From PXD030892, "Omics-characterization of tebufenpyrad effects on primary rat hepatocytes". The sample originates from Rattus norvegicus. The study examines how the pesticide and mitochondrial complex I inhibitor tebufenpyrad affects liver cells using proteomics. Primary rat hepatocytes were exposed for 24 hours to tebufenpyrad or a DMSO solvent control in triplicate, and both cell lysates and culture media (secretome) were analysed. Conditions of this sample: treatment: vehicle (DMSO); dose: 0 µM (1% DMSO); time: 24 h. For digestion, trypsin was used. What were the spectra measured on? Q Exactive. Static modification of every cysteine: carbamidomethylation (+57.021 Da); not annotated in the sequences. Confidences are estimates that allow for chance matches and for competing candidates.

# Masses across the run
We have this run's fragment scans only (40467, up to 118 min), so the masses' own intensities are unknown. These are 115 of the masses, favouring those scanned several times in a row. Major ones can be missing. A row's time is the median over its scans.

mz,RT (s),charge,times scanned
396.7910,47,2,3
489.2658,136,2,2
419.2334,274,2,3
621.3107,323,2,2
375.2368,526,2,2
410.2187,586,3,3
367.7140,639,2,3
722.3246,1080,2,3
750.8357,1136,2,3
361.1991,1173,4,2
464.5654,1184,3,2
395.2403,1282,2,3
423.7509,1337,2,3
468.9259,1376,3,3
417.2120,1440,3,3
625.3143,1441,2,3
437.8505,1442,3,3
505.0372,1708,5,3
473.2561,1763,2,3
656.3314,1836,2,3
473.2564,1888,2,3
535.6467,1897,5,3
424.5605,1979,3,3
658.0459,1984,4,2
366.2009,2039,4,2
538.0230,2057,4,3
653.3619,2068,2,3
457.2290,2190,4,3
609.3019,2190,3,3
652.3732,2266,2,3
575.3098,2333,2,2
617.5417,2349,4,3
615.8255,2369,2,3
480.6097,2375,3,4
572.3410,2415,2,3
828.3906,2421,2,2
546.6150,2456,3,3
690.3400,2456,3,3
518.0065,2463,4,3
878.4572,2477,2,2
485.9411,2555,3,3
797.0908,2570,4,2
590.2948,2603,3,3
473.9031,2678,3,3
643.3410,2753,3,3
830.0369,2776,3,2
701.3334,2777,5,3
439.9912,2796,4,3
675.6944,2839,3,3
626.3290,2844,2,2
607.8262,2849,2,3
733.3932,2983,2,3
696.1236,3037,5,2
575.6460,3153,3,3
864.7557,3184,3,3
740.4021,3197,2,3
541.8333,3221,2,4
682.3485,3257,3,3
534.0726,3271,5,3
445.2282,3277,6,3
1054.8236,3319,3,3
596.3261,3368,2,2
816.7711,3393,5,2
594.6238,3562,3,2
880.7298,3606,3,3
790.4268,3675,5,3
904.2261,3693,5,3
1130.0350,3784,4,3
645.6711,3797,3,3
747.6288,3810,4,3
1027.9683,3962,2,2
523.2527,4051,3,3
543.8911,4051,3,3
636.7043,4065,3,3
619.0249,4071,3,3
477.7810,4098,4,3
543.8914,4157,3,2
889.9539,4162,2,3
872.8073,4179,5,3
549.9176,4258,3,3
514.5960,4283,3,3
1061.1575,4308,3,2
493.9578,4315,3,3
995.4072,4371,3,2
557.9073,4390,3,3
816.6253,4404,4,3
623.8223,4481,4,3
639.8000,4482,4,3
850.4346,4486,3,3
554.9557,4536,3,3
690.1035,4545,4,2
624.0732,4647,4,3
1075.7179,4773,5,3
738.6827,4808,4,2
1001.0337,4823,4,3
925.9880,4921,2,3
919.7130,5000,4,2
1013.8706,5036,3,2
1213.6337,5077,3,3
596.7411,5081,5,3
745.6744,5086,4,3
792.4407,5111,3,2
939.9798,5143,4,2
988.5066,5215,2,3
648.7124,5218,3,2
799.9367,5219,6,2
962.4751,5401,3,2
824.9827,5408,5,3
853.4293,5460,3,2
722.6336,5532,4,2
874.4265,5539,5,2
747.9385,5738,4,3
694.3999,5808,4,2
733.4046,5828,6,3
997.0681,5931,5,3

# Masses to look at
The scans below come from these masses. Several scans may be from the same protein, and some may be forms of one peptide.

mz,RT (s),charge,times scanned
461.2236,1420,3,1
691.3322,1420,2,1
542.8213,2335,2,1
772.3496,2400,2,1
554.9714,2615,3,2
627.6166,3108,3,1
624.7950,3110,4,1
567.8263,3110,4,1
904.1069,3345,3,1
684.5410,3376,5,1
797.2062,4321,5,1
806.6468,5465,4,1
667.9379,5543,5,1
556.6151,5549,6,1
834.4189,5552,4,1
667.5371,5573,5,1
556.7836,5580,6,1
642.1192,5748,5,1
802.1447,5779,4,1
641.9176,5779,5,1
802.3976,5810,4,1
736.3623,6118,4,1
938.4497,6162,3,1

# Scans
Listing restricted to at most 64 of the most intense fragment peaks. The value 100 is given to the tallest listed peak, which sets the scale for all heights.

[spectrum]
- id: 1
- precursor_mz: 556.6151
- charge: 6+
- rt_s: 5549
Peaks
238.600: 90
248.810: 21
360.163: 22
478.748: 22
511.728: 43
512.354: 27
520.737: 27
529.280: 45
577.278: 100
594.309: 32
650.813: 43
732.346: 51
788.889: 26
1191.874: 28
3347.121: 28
Rank 1: VHRQEDMGSLFYLMLDVLETGCHVLSRK at M+1 (toss-up, 60%)
Peak identities: 360.163 = internal-MLD, 511.728 = b9-H2O 2+, 520.737 = b9 2+, 577.278 = b10 2+, 650.813 = b11 2+, 732.346 = b12 2+, 788.889 = b13 2+

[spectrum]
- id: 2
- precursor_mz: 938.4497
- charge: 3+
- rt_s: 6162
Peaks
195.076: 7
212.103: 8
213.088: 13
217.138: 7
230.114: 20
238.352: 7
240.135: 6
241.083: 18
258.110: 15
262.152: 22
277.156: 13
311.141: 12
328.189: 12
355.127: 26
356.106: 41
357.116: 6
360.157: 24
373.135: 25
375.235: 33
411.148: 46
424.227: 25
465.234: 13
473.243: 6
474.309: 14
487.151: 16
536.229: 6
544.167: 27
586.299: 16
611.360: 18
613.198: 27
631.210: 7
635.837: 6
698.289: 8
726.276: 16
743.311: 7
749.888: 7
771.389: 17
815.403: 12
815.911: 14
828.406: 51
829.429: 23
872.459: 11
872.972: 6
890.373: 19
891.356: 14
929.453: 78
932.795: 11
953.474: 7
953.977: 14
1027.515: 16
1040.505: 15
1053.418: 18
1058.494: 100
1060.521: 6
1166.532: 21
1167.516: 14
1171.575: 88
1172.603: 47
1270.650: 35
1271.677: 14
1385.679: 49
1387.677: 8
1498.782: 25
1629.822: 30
Rank 1: QEDMGSLFYLMLDVLETGCHVLSR (near certain, 99%)
Peak identities: 230.114 = a2, 241.083 = b2-NH3, 258.110 = b2, 262.152 = y2, 277.156 = internal-YL, 311.141 = internal-FY, 328.189 = internal-LDV, 355.127 = b3-H2O, 356.106 = b3-NH3, 360.157 = internal-MLD, 373.135 = b3, 375.235 = y3, 465.234 = y8 2+, 473.243 = internal-LMLD, 474.309 = y4, 487.151 = b4-NH3, 544.167 = b5-NH3, 586.299 = y10 2+, 611.360 = y5, 631.210 = b6-NH3, 635.837 = y11 2+, 743.311 = b7-H2O, 749.888 = y13 2+, 771.389 = y6, 815.403 = y14 2+, 815.911 = y14 2+ M+1, 828.406 = y7, 890.373 = b8-H2O, 891.356 = b8-NH3, 929.453 = y8, 953.474 = y16 2+, 953.977 = y16 2+ M+1, 1040.505 = y9-H2O, 1053.418 = b9-H2O, 1058.494 = y9, 1166.532 = b10-H2O, 1167.516 = b10-NH3, 1171.575 = y10, 1270.650 = y11, 1385.679 = y12, 1498.782 = y13, 1629.822 = y14

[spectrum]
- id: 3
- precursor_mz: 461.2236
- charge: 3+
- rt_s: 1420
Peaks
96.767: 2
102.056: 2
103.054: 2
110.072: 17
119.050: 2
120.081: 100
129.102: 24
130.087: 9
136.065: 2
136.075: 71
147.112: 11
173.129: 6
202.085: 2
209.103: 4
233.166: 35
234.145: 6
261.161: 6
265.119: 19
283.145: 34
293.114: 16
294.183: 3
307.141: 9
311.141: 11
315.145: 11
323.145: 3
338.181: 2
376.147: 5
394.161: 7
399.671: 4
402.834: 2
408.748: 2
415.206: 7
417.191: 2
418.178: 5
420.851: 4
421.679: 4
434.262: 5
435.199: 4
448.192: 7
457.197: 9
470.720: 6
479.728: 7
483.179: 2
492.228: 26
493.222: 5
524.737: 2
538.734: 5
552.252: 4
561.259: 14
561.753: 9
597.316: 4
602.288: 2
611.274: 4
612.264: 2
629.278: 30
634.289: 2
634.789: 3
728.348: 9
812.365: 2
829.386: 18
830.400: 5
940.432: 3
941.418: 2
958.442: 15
Rank 1: IFYETVHGQCK (near certain, 99%)
Peak identities: 102.056 = immonium E, 110.072 = immonium H, 120.081 = immonium F, 129.102 = y1-H2O, 130.087 = y1-NH3, 136.075 = immonium Y, 147.112 = y1, 233.166 = a2, 261.161 = b2, 265.119 = internal-YE-CO, 283.145 = internal-FY-CO, 293.114 = internal-YE, 307.141 = y2, 311.141 = internal-FY, 315.145 = y5 2+, 323.145 = internal-HGQ, 338.181 = internal-TVH, 394.161 = internal-YET, 415.206 = y7 2+, 417.191 = y3-H2O, 418.178 = y3-NH3, 435.199 = y3, 470.720 = y8-H2O 2+, 479.728 = y8 2+, 483.179 = internal-HGQC, 492.228 = y4, 552.252 = y9-H2O 2+, 561.259 = y9 2+, 612.264 = y5-NH3, 629.278 = y5, 634.789 = y10 2+, 728.348 = y6, 812.365 = y7-NH3, 829.386 = y7, 940.432 = y8-H2O, 941.418 = y8-NH3, 958.442 = y8

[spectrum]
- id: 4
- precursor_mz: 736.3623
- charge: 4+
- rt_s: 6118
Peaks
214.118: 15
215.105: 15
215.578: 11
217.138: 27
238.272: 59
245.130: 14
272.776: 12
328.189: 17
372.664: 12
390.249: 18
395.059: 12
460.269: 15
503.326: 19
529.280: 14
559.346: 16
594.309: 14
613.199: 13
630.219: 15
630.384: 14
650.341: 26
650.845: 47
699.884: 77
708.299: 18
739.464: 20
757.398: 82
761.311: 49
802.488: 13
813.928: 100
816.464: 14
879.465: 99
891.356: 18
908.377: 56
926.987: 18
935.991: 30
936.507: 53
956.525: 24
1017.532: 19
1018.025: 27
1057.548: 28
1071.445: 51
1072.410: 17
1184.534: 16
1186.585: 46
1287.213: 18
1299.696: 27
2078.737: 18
Rank 1: QEDMGSLFYLMLDVLETGCHVLSRK at M+1 (near certain, 99%)
Peak identities: 215.105 = internal-DV, 217.138 = internal-LM-CO, 245.130 = internal-LM, 328.189 = internal-LDV, 390.249 = y3, 503.326 = y4, 529.280 = y9 2+, 630.219 = b6-H2O, 650.341 = y11 2+, 650.845 = y11 2+ M+1, 699.884 = y12 2+, 739.464 = y6, 757.398 = y13 2+, 761.311 = b7, 813.928 = y14 2+, 879.465 = y15 2+, 891.356 = b8-NH3, 908.377 = b8, 926.987 = y16-H2O 2+, 935.991 = y16 2+, 956.525 = y8, 1017.532 = y17 2+, 1018.025 = y17 2+ M+1, 1057.548 = y9, 1071.445 = b9, 1184.534 = b10, 1186.585 = y10, 1299.696 = y11

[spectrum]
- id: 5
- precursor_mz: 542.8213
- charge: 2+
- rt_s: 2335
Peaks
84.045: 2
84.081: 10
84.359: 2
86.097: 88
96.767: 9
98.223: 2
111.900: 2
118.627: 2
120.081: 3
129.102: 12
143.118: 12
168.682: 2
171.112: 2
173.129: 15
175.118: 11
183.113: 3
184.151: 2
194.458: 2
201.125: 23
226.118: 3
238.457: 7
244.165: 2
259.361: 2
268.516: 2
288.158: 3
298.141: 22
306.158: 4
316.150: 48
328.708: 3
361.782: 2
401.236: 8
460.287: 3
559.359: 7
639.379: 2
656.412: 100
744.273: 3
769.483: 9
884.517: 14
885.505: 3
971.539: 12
Rank 1: ISDIPVTAIR (near certain, 99%)
Peak identities: 86.097 = immonium L/I, 173.129 = a2, 175.118 = y1, 183.113 = b2-H2O, 201.125 = b2, 288.158 = a3, 298.141 = b3-H2O, 316.150 = b3, 328.708 = y6 2+, 460.287 = y4, 559.359 = y5, 639.379 = y6-NH3, 656.412 = y6, 769.483 = y7, 884.517 = y8, 971.539 = y9

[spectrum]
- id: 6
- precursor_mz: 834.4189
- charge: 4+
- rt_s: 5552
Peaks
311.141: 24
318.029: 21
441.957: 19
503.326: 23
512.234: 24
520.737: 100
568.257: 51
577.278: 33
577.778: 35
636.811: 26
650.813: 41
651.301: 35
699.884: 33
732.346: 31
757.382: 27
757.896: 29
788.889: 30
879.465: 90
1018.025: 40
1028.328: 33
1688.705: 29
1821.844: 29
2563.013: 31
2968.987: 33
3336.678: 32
Rank 1: VHRQEDMGSLFYLMLDVLETGCHVLSRK at M+1 (very likely, 90%)
Peak identities: 311.141 = internal-FY, 520.737 = b9 2+, 577.278 = b10 2+, 577.778 = b10 2+ M+1, 650.813 = b11 2+, 699.884 = y12 2+, 732.346 = b12 2+, 788.889 = b13 2+, 879.465 = y15 2+

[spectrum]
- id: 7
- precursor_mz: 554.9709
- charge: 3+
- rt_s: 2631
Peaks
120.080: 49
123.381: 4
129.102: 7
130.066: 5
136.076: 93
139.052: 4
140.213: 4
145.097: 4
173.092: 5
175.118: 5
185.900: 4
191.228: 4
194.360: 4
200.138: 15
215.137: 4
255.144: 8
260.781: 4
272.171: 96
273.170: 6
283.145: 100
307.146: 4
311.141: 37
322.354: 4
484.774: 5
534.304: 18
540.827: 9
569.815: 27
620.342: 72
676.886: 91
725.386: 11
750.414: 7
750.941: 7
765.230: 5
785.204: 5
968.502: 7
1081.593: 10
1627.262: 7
Rank 1: YFLTAVSRPGLGEPR (near certain, 99%)
Peak identities: 120.080 = immonium F, 136.076 = immonium Y, 145.097 = internal-TA-CO, 173.092 = internal-TA, 175.118 = y1, 215.137 = internal-LT, 255.144 = y2-NH3, 272.171 = y2, 283.145 = a2, 311.141 = b2, 484.774 = y9 2+, 534.304 = y10 2+, 569.815 = y11 2+, 620.342 = y12 2+, 676.886 = y13 2+, 725.386 = y7, 750.414 = y14 2+

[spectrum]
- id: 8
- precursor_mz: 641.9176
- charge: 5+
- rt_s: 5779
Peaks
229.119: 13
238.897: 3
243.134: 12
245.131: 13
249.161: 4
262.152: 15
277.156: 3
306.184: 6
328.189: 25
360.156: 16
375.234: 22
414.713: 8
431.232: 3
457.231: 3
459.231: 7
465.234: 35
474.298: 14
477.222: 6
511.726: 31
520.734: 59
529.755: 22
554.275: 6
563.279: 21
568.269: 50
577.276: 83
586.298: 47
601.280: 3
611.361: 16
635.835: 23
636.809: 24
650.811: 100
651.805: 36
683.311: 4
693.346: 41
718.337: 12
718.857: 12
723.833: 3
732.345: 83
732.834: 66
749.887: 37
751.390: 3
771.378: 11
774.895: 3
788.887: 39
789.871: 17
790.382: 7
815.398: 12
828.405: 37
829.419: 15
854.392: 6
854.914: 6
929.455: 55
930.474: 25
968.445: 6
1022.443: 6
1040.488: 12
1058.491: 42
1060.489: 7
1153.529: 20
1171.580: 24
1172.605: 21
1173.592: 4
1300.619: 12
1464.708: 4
Relative to scan 2, the neutral mass is about 392.22 Da heavier. Recurring here: scan 2's y8, y8 2+, y9, y10, y10 2+, y11 2+, y13 2+ and y14 2+.
Rank 1: VHRQEDMGSLFYLMLDVLETGCHVLSR (near certain, 99%)
Peak identities: 229.119 = internal-LD, 243.134 = internal-LE, 245.131 = internal-LM, 249.161 = internal-YL-CO, 262.152 = y2, 277.156 = internal-YL, 306.184 = y5 2+, 328.189 = internal-LDV, 360.156 = internal-MLD, 375.234 = y3, 414.713 = y7 2+, 457.231 = internal-DVLE, 465.234 = y8 2+, 474.298 = y4, 477.222 = b8 2+, 511.726 = b9-H2O 2+, 520.734 = b9 2+, 529.755 = y9 2+, 568.269 = b10-H2O 2+, 577.276 = b10 2+, 586.298 = y10 2+, 611.361 = y5, 635.835 = y11 2+, 650.811 = b11 2+, 693.346 = y12 2+, 723.833 = b12-NH3 2+, 732.345 = b12 2+, 749.887 = y13 2+, 771.378 = y6, 788.887 = b13 2+, 815.398 = y14 2+, 828.405 = y7, 854.392 = b14 2+, 929.455 = y8, 968.445 = b16 2+, 1022.443 = b9-H2O, 1040.488 = y9-H2O, 1058.491 = y9, 1153.529 = b10, 1171.580 = y10, 1300.619 = b11

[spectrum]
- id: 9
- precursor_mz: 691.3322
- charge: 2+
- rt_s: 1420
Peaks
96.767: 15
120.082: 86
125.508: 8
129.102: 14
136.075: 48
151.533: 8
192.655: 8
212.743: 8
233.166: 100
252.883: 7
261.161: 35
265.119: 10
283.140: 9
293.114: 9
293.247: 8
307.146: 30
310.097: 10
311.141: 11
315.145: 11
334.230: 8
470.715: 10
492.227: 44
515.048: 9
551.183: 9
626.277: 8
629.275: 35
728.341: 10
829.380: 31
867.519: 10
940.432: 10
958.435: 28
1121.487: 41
Same neutral mass as scan 3, in a different charge state and at about the same time. The peaks in common include scan 3's b2, y2, y4, y5, y5 2+, y6 and y8.
Rank 1: IFYETVHGQCK (near certain, 99%)
Peak identities: 120.082 = immonium F, 129.102 = y1-H2O, 136.075 = immonium Y, 233.166 = a2, 261.161 = b2, 265.119 = internal-YE-CO, 283.140 = internal-FY-CO, 293.114 = internal-YE, 307.146 = y2, 311.141 = internal-FY, 315.145 = y5 2+, 470.715 = y8-H2O 2+, 492.227 = y4, 626.277 = y10-NH3 2+, 629.275 = y5, 728.341 = y6, 940.432 = y8-H2O, 958.435 = y8, 1121.487 = y9

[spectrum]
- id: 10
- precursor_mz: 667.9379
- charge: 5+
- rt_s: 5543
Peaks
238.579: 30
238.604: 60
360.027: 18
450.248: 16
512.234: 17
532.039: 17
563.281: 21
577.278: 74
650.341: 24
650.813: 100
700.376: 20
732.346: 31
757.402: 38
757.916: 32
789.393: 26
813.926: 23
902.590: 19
Rank 1: VHRQEDMGSLFYLMLDVLETGCHVLSRK at M+2 (very likely, 90%)
Peak identities: 450.248 = y7 2+, 577.278 = b10 2+, 650.341 = b5, 650.813 = b11 2+, 732.346 = b12 2+, 757.402 = y13 2+

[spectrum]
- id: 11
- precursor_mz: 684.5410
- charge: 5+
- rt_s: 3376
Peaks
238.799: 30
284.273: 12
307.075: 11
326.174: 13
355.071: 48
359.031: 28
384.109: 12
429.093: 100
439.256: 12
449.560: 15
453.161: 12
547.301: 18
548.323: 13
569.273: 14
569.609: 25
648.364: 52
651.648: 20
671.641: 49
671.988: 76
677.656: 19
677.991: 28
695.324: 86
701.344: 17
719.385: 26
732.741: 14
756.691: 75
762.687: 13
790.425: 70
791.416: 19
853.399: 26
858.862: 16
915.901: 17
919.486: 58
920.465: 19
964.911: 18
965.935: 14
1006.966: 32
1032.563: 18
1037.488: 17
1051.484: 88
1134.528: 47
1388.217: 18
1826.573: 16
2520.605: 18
Rank 1: RKIHSMCPDCPHPVDLSAPSVLEAATESLAK at M+2 (very likely, 90%)
Peak identities: 547.301 = y5, 648.364 = y6, 677.656 = b17 3+, 677.991 = b17 3+ M+1, 719.385 = y7, 762.687 = b20 3+, 790.425 = y8, 915.901 = b15 2+, 919.486 = y9, 1006.966 = b17-H2O 2+, 1032.563 = y10, 1051.484 = b18 2+, 1134.528 = b20-H2O 2+

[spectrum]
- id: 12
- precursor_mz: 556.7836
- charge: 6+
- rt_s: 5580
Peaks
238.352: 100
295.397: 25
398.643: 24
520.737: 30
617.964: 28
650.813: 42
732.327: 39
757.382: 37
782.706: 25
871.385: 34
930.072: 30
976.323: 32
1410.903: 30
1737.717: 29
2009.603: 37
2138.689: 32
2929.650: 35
Rank 1: VHRQEDMGSLFYLMLDVLETGCHVLSRK at M+2 (toss-up, 60%)
Peak identities: 520.737 = b9 2+, 650.813 = b11 2+, 732.327 = b12 2+, 757.382 = y13 2+

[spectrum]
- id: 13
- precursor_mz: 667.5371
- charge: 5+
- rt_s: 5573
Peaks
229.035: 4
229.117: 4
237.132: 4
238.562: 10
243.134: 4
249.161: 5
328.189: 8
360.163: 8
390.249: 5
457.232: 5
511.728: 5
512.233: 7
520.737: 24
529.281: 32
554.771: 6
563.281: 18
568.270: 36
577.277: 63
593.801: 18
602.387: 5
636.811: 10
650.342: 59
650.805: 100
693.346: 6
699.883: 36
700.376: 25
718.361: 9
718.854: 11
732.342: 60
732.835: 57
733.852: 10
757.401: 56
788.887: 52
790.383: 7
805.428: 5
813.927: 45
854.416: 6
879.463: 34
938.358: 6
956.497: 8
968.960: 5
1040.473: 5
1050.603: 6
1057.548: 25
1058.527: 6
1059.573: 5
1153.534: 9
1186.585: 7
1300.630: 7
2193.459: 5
Compared with scan 8, this peptide measures about 128.10 Da heavier. Recurring here: scan 8's b9 2+, b10, b10 2+, b11, b11 2+, b12 2+ and b13 2+. Shifted by that mass, divided by the ion's charge: that scan's y2 to 390.249 (y3 here), y4 to 602.387 (y5 here), y7 to 956.497 (y8 here), y8 to 1057.548 (y9 here), y8 2+ to 529.281 (y9 2+ here).
Rank 1: VHRQEDMGSLFYLMLDVLETGCHVLSRK (near certain, 99%)
Peak identities: 229.117 = internal-LD, 237.132 = b2, 243.134 = internal-LE, 328.189 = internal-LDV, 360.163 = internal-MLD, 390.249 = y3, 457.232 = internal-DVLE, 511.728 = b9-H2O 2+, 520.737 = b9 2+, 529.281 = y9 2+, 568.270 = b10-H2O 2+, 577.277 = b10 2+, 593.801 = y10 2+, 602.387 = y5, 650.342 = b5, 650.805 = b11 2+, 699.883 = y12 2+, 732.342 = b12 2+, 757.401 = y13 2+, 788.887 = b13 2+, 805.428 = y14-NH3 2+, 813.927 = y14 2+, 854.416 = b14 2+, 879.463 = y15 2+, 956.497 = y8, 1040.473 = b9, 1057.548 = y9, 1153.534 = b10, 1186.585 = y10, 1300.630 = b11

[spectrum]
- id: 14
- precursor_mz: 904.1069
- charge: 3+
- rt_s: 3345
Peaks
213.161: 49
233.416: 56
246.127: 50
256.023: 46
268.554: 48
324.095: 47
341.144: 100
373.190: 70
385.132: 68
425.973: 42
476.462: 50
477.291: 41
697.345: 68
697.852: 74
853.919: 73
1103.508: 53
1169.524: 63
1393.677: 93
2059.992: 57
Rank 1: LVCLTLATDDVDPEGNESVWYKGK at M+1 (toss-up, 60%)
Peak identities: 213.161 = b2, 373.190 = b3, 697.345 = y12 2+, 697.852 = y12 2+ M+1, 1103.508 = y20-H2O 2+, 1393.677 = y12

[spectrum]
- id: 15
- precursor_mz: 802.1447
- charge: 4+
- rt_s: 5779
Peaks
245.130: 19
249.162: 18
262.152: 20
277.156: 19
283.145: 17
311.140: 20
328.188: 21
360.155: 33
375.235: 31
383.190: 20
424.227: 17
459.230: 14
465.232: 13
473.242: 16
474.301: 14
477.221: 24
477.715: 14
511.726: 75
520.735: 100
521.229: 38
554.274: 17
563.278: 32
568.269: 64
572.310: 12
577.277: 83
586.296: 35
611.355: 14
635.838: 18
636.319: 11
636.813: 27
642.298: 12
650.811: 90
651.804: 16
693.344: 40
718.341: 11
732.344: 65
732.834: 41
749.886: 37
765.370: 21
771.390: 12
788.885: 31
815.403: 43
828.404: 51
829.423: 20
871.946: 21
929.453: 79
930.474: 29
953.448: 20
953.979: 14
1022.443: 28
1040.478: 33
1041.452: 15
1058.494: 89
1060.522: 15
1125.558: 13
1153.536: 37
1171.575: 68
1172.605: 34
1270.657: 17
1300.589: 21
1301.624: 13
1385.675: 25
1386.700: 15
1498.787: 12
Same neutral mass as scan 8, at another charge and at about the same time. The peaks in common include that scan's y8 2+, y9, y10, y10 2+, y11 2+, y12 2+, y13 2+ and y14 2+.
Rank 1: VHRQEDMGSLFYLMLDVLETGCHVLSR (near certain, 99%)
Peak identities: 245.130 = internal-LM, 262.152 = y2, 277.156 = internal-YL, 283.145 = internal-FY-CO, 311.140 = internal-FY, 328.188 = internal-LDV, 360.155 = internal-MLD, 375.235 = y3, 383.190 = b6 2+, 424.227 = y11 3+, 459.230 = internal-MLDV, 465.232 = y8 2+, 473.242 = internal-LMLD, 474.301 = y4, 477.221 = b8 2+, 511.726 = b9-H2O 2+, 520.735 = b9 2+, 568.269 = b10-H2O 2+, 577.277 = b10 2+, 586.296 = y10 2+, 611.355 = y5, 635.838 = y11 2+, 642.298 = b11-NH3 2+, 650.811 = b11 2+, 693.344 = y12 2+, 732.344 = b12 2+, 749.886 = y13 2+, 765.370 = b6, 771.390 = y6, 788.885 = b13 2+, 815.403 = y14 2+, 828.404 = y7, 871.946 = y15 2+, 929.453 = y8, 1022.443 = b9-H2O, 1040.478 = b9, 1058.494 = y9, 1153.536 = b10, 1171.575 = y10, 1270.657 = y11, 1300.589 = b11, 1385.675 = y12, 1498.787 = y13

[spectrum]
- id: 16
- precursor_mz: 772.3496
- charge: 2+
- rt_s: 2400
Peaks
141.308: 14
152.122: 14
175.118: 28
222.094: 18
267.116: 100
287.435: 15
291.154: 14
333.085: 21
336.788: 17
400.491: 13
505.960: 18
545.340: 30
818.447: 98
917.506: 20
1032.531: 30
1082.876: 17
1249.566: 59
Rank 1: MYGCDVGTDGSLLR (very likely, 90%)
Peak identities: 175.118 = y1, 267.116 = a2, 333.085 = internal-GCD, 545.340 = y5, 818.447 = y8, 917.506 = y9, 1032.531 = y10, 1249.566 = y12

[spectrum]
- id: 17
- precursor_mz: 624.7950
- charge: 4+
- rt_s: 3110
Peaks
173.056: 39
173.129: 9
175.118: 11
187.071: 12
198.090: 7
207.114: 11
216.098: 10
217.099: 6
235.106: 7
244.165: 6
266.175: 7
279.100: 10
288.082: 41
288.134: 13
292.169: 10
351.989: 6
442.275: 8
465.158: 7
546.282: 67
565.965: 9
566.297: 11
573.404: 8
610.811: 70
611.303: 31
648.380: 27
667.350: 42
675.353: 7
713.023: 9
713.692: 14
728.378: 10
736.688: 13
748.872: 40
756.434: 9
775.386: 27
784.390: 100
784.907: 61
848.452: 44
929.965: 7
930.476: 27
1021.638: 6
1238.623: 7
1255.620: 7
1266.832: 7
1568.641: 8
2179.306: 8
Rank 1: DGDADYYKAYLEGTCLESLRR at M+1 (near certain, 99%)
Peak identities: 173.056 = b2, 175.118 = y1, 187.071 = internal-DA, 207.114 = internal-AY-CO, 235.106 = internal-AY, 266.175 = y4 2+, 288.082 = b3, 465.158 = internal-DADY, 546.282 = y9 2+, 565.965 = y14 3+, 566.297 = y14 3+ M+1, 610.811 = y10 2+, 667.350 = y11 2+, 713.023 = y17 3+, 736.688 = y18 3+, 748.872 = y12 2+, 756.434 = y6-NH3, 775.386 = y13-H2O 2+, 784.390 = y13 2+, 848.452 = y14 2+, 929.965 = y15 2+

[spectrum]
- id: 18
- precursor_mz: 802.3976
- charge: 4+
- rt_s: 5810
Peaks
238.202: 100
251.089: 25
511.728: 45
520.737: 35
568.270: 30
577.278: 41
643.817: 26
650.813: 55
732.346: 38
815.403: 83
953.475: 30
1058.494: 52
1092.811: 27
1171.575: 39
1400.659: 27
Rank 1: VHRQEDMGSLFYLMLDVLETGCHVLSR at M+1 (very likely, 90%)
Peak identities: 511.728 = b9-H2O 2+, 520.737 = b9 2+, 568.270 = b10-H2O 2+, 577.278 = b10 2+, 650.813 = b11 2+, 732.346 = b12 2+, 815.403 = y14 2+, 953.475 = y16 2+, 1058.494 = y9, 1171.575 = y10

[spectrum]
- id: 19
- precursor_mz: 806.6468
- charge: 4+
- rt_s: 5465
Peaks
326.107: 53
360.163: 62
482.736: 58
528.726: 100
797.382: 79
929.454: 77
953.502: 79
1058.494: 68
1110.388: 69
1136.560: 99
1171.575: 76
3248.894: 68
Rank 1: VHRQEDM(+15.99)GSLFYLMLDVLETGCHVLSR at M+2 (toss-up, 50%); else VHRQEDMGSLFYLM(+15.99)LDVLETGCHVLSR at M+2 (long shot, 10%)
Peak identities under the best match: 528.726 = b9 2+, 929.454 = y8, 1058.494 = y9, 1171.575 = y10

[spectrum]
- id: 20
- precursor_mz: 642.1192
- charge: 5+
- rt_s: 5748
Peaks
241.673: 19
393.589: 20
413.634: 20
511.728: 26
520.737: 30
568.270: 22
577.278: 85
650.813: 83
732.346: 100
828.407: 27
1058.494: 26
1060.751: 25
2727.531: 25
Rank 1: VHRQEDMGSLFYLMLDVLETGCHVLSR at M+1 (toss-up, 60%)
Peak identities: 511.728 = b9-H2O 2+, 520.737 = b9 2+, 568.270 = b10-H2O 2+, 577.278 = b10 2+, 650.813 = b11 2+, 732.346 = b12 2+

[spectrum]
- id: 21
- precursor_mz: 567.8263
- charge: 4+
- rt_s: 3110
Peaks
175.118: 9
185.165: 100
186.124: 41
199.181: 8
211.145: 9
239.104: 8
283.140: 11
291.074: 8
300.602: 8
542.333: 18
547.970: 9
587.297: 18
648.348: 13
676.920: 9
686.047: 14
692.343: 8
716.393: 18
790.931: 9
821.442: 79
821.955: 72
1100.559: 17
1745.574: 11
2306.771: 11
Rank 1: none found

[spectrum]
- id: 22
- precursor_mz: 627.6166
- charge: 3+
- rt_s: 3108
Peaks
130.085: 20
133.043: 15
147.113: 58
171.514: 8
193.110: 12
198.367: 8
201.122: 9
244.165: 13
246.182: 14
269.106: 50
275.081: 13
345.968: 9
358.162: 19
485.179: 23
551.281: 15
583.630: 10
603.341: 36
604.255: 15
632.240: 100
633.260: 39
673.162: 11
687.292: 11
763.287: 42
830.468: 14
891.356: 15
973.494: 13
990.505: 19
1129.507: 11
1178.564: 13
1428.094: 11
Rank 1: HMSEFMQCNLDELVK (near certain, 99%)
Peak identities: 130.085 = y1-NH3, 133.043 = immonium C(cam), 147.113 = y1, 246.182 = y2, 269.106 = b2, 275.081 = internal-CN, 358.162 = internal-LDE, 485.179 = b4, 603.341 = y5, 604.255 = a5, 632.240 = b5, 763.287 = b6, 830.468 = y7, 891.356 = b7, 990.505 = y8

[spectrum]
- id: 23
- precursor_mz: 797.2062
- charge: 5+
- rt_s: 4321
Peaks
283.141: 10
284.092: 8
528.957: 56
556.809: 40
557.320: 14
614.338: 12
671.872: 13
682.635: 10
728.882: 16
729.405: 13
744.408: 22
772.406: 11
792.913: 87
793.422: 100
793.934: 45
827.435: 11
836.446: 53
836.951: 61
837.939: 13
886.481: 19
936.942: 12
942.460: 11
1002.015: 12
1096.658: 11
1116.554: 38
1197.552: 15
Rank 1: NVSIGIVGKDLEFTIYDDDDVSPFLDGLEERPQRK at M+2 (toss-up, 60%)
Peak identities: 283.141 = b3-H2O, 528.957 = y13 3+, 556.809 = y9 2+, 728.882 = b14-NH3 2+, 744.408 = y12 2+, 792.913 = y13 2+, 793.934 = b15 2+, 827.435 = y14-H2O 2+, 836.446 = y14 2+, 836.951 = y14 2+ M+1, 1096.658 = b11, 1197.552 = y20 2+

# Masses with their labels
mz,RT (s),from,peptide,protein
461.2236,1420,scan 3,IFYETVHGQCK,Fetub
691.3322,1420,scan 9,IFYETVHGQCK,Fetub
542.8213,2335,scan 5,ISDIPVTAIR,Dmgdh
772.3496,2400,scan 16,MYGCDVGTDGSLLR,a variant or close relative of RT1.Alu
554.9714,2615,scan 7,YFLTAVSRPGLGEPR,RT1.Alu
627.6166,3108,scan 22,HMSEFMQCNLDELVK,Psma1
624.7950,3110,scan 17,DGDADYYKAYLEGTCLESLRR at M+1,RT1.Alu
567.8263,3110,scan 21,unlabelled,-
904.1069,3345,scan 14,LVCLTLATDDVDPEGNESVWYKGK at M+1 (uncertain),"Dmgdh, if the peptide is right"
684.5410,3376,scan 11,RKIHSMCPDCPHPVDLSAPSVLEAATESLAK at M+2,Fetub
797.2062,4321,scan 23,NVSIGIVGKDLEFTIYDDDDVSPFLDGLEERPQRK at M+2 (uncertain),"Psma1, if the peptide is right"
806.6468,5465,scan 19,VHRQEDM(+15.99)GSLFYLMLDVLETGCHVLSR at M+2 (only a guess),"Fetub, if the peptide is right"
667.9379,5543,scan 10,VHRQEDMGSLFYLMLDVLETGCHVLSRK at M+2,Fetub
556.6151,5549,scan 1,VHRQEDMGSLFYLMLDVLETGCHVLSRK at M+1 (uncertain),"Fetub, if the peptide is right"
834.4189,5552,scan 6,VHRQEDMGSLFYLMLDVLETGCHVLSRK at M+1,Fetub
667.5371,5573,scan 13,VHRQEDMGSLFYLMLDVLETGCHVLSRK,Fetub
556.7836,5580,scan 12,VHRQEDMGSLFYLMLDVLETGCHVLSRK at M+2 (uncertain),"Fetub, if the peptide is right"
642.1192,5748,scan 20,VHRQEDMGSLFYLMLDVLETGCHVLSR at M+1 (uncertain),"Fetub, if the peptide is right"
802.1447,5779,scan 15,VHRQEDMGSLFYLMLDVLETGCHVLSR,Fetub
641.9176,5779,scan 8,VHRQEDMGSLFYLMLDVLETGCHVLSR,Fetub
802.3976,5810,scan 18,VHRQEDMGSLFYLMLDVLETGCHVLSR at M+1,Fetub
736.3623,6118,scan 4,QEDMGSLFYLMLDVLETGCHVLSRK at M+1,Fetub
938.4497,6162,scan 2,QEDMGSLFYLMLDVLETGCHVLSR,Fetub

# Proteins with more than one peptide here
- Scans 2, 3, 4, 6, 8, 9, 10, 11, 13, 15 and 18: 6 peptides of Fetuin-B (Fetub, Q9QX79). These scans cover residues 75-102, 111-121 and 148-178 of its 378 residues. Scans 1, 12, 19 and 20 may belong here too.
- Scans 7, 16 and 17: 3 peptides of Major histocompatibility complex class I (RT1.Alu, Q95577) or of its close relatives.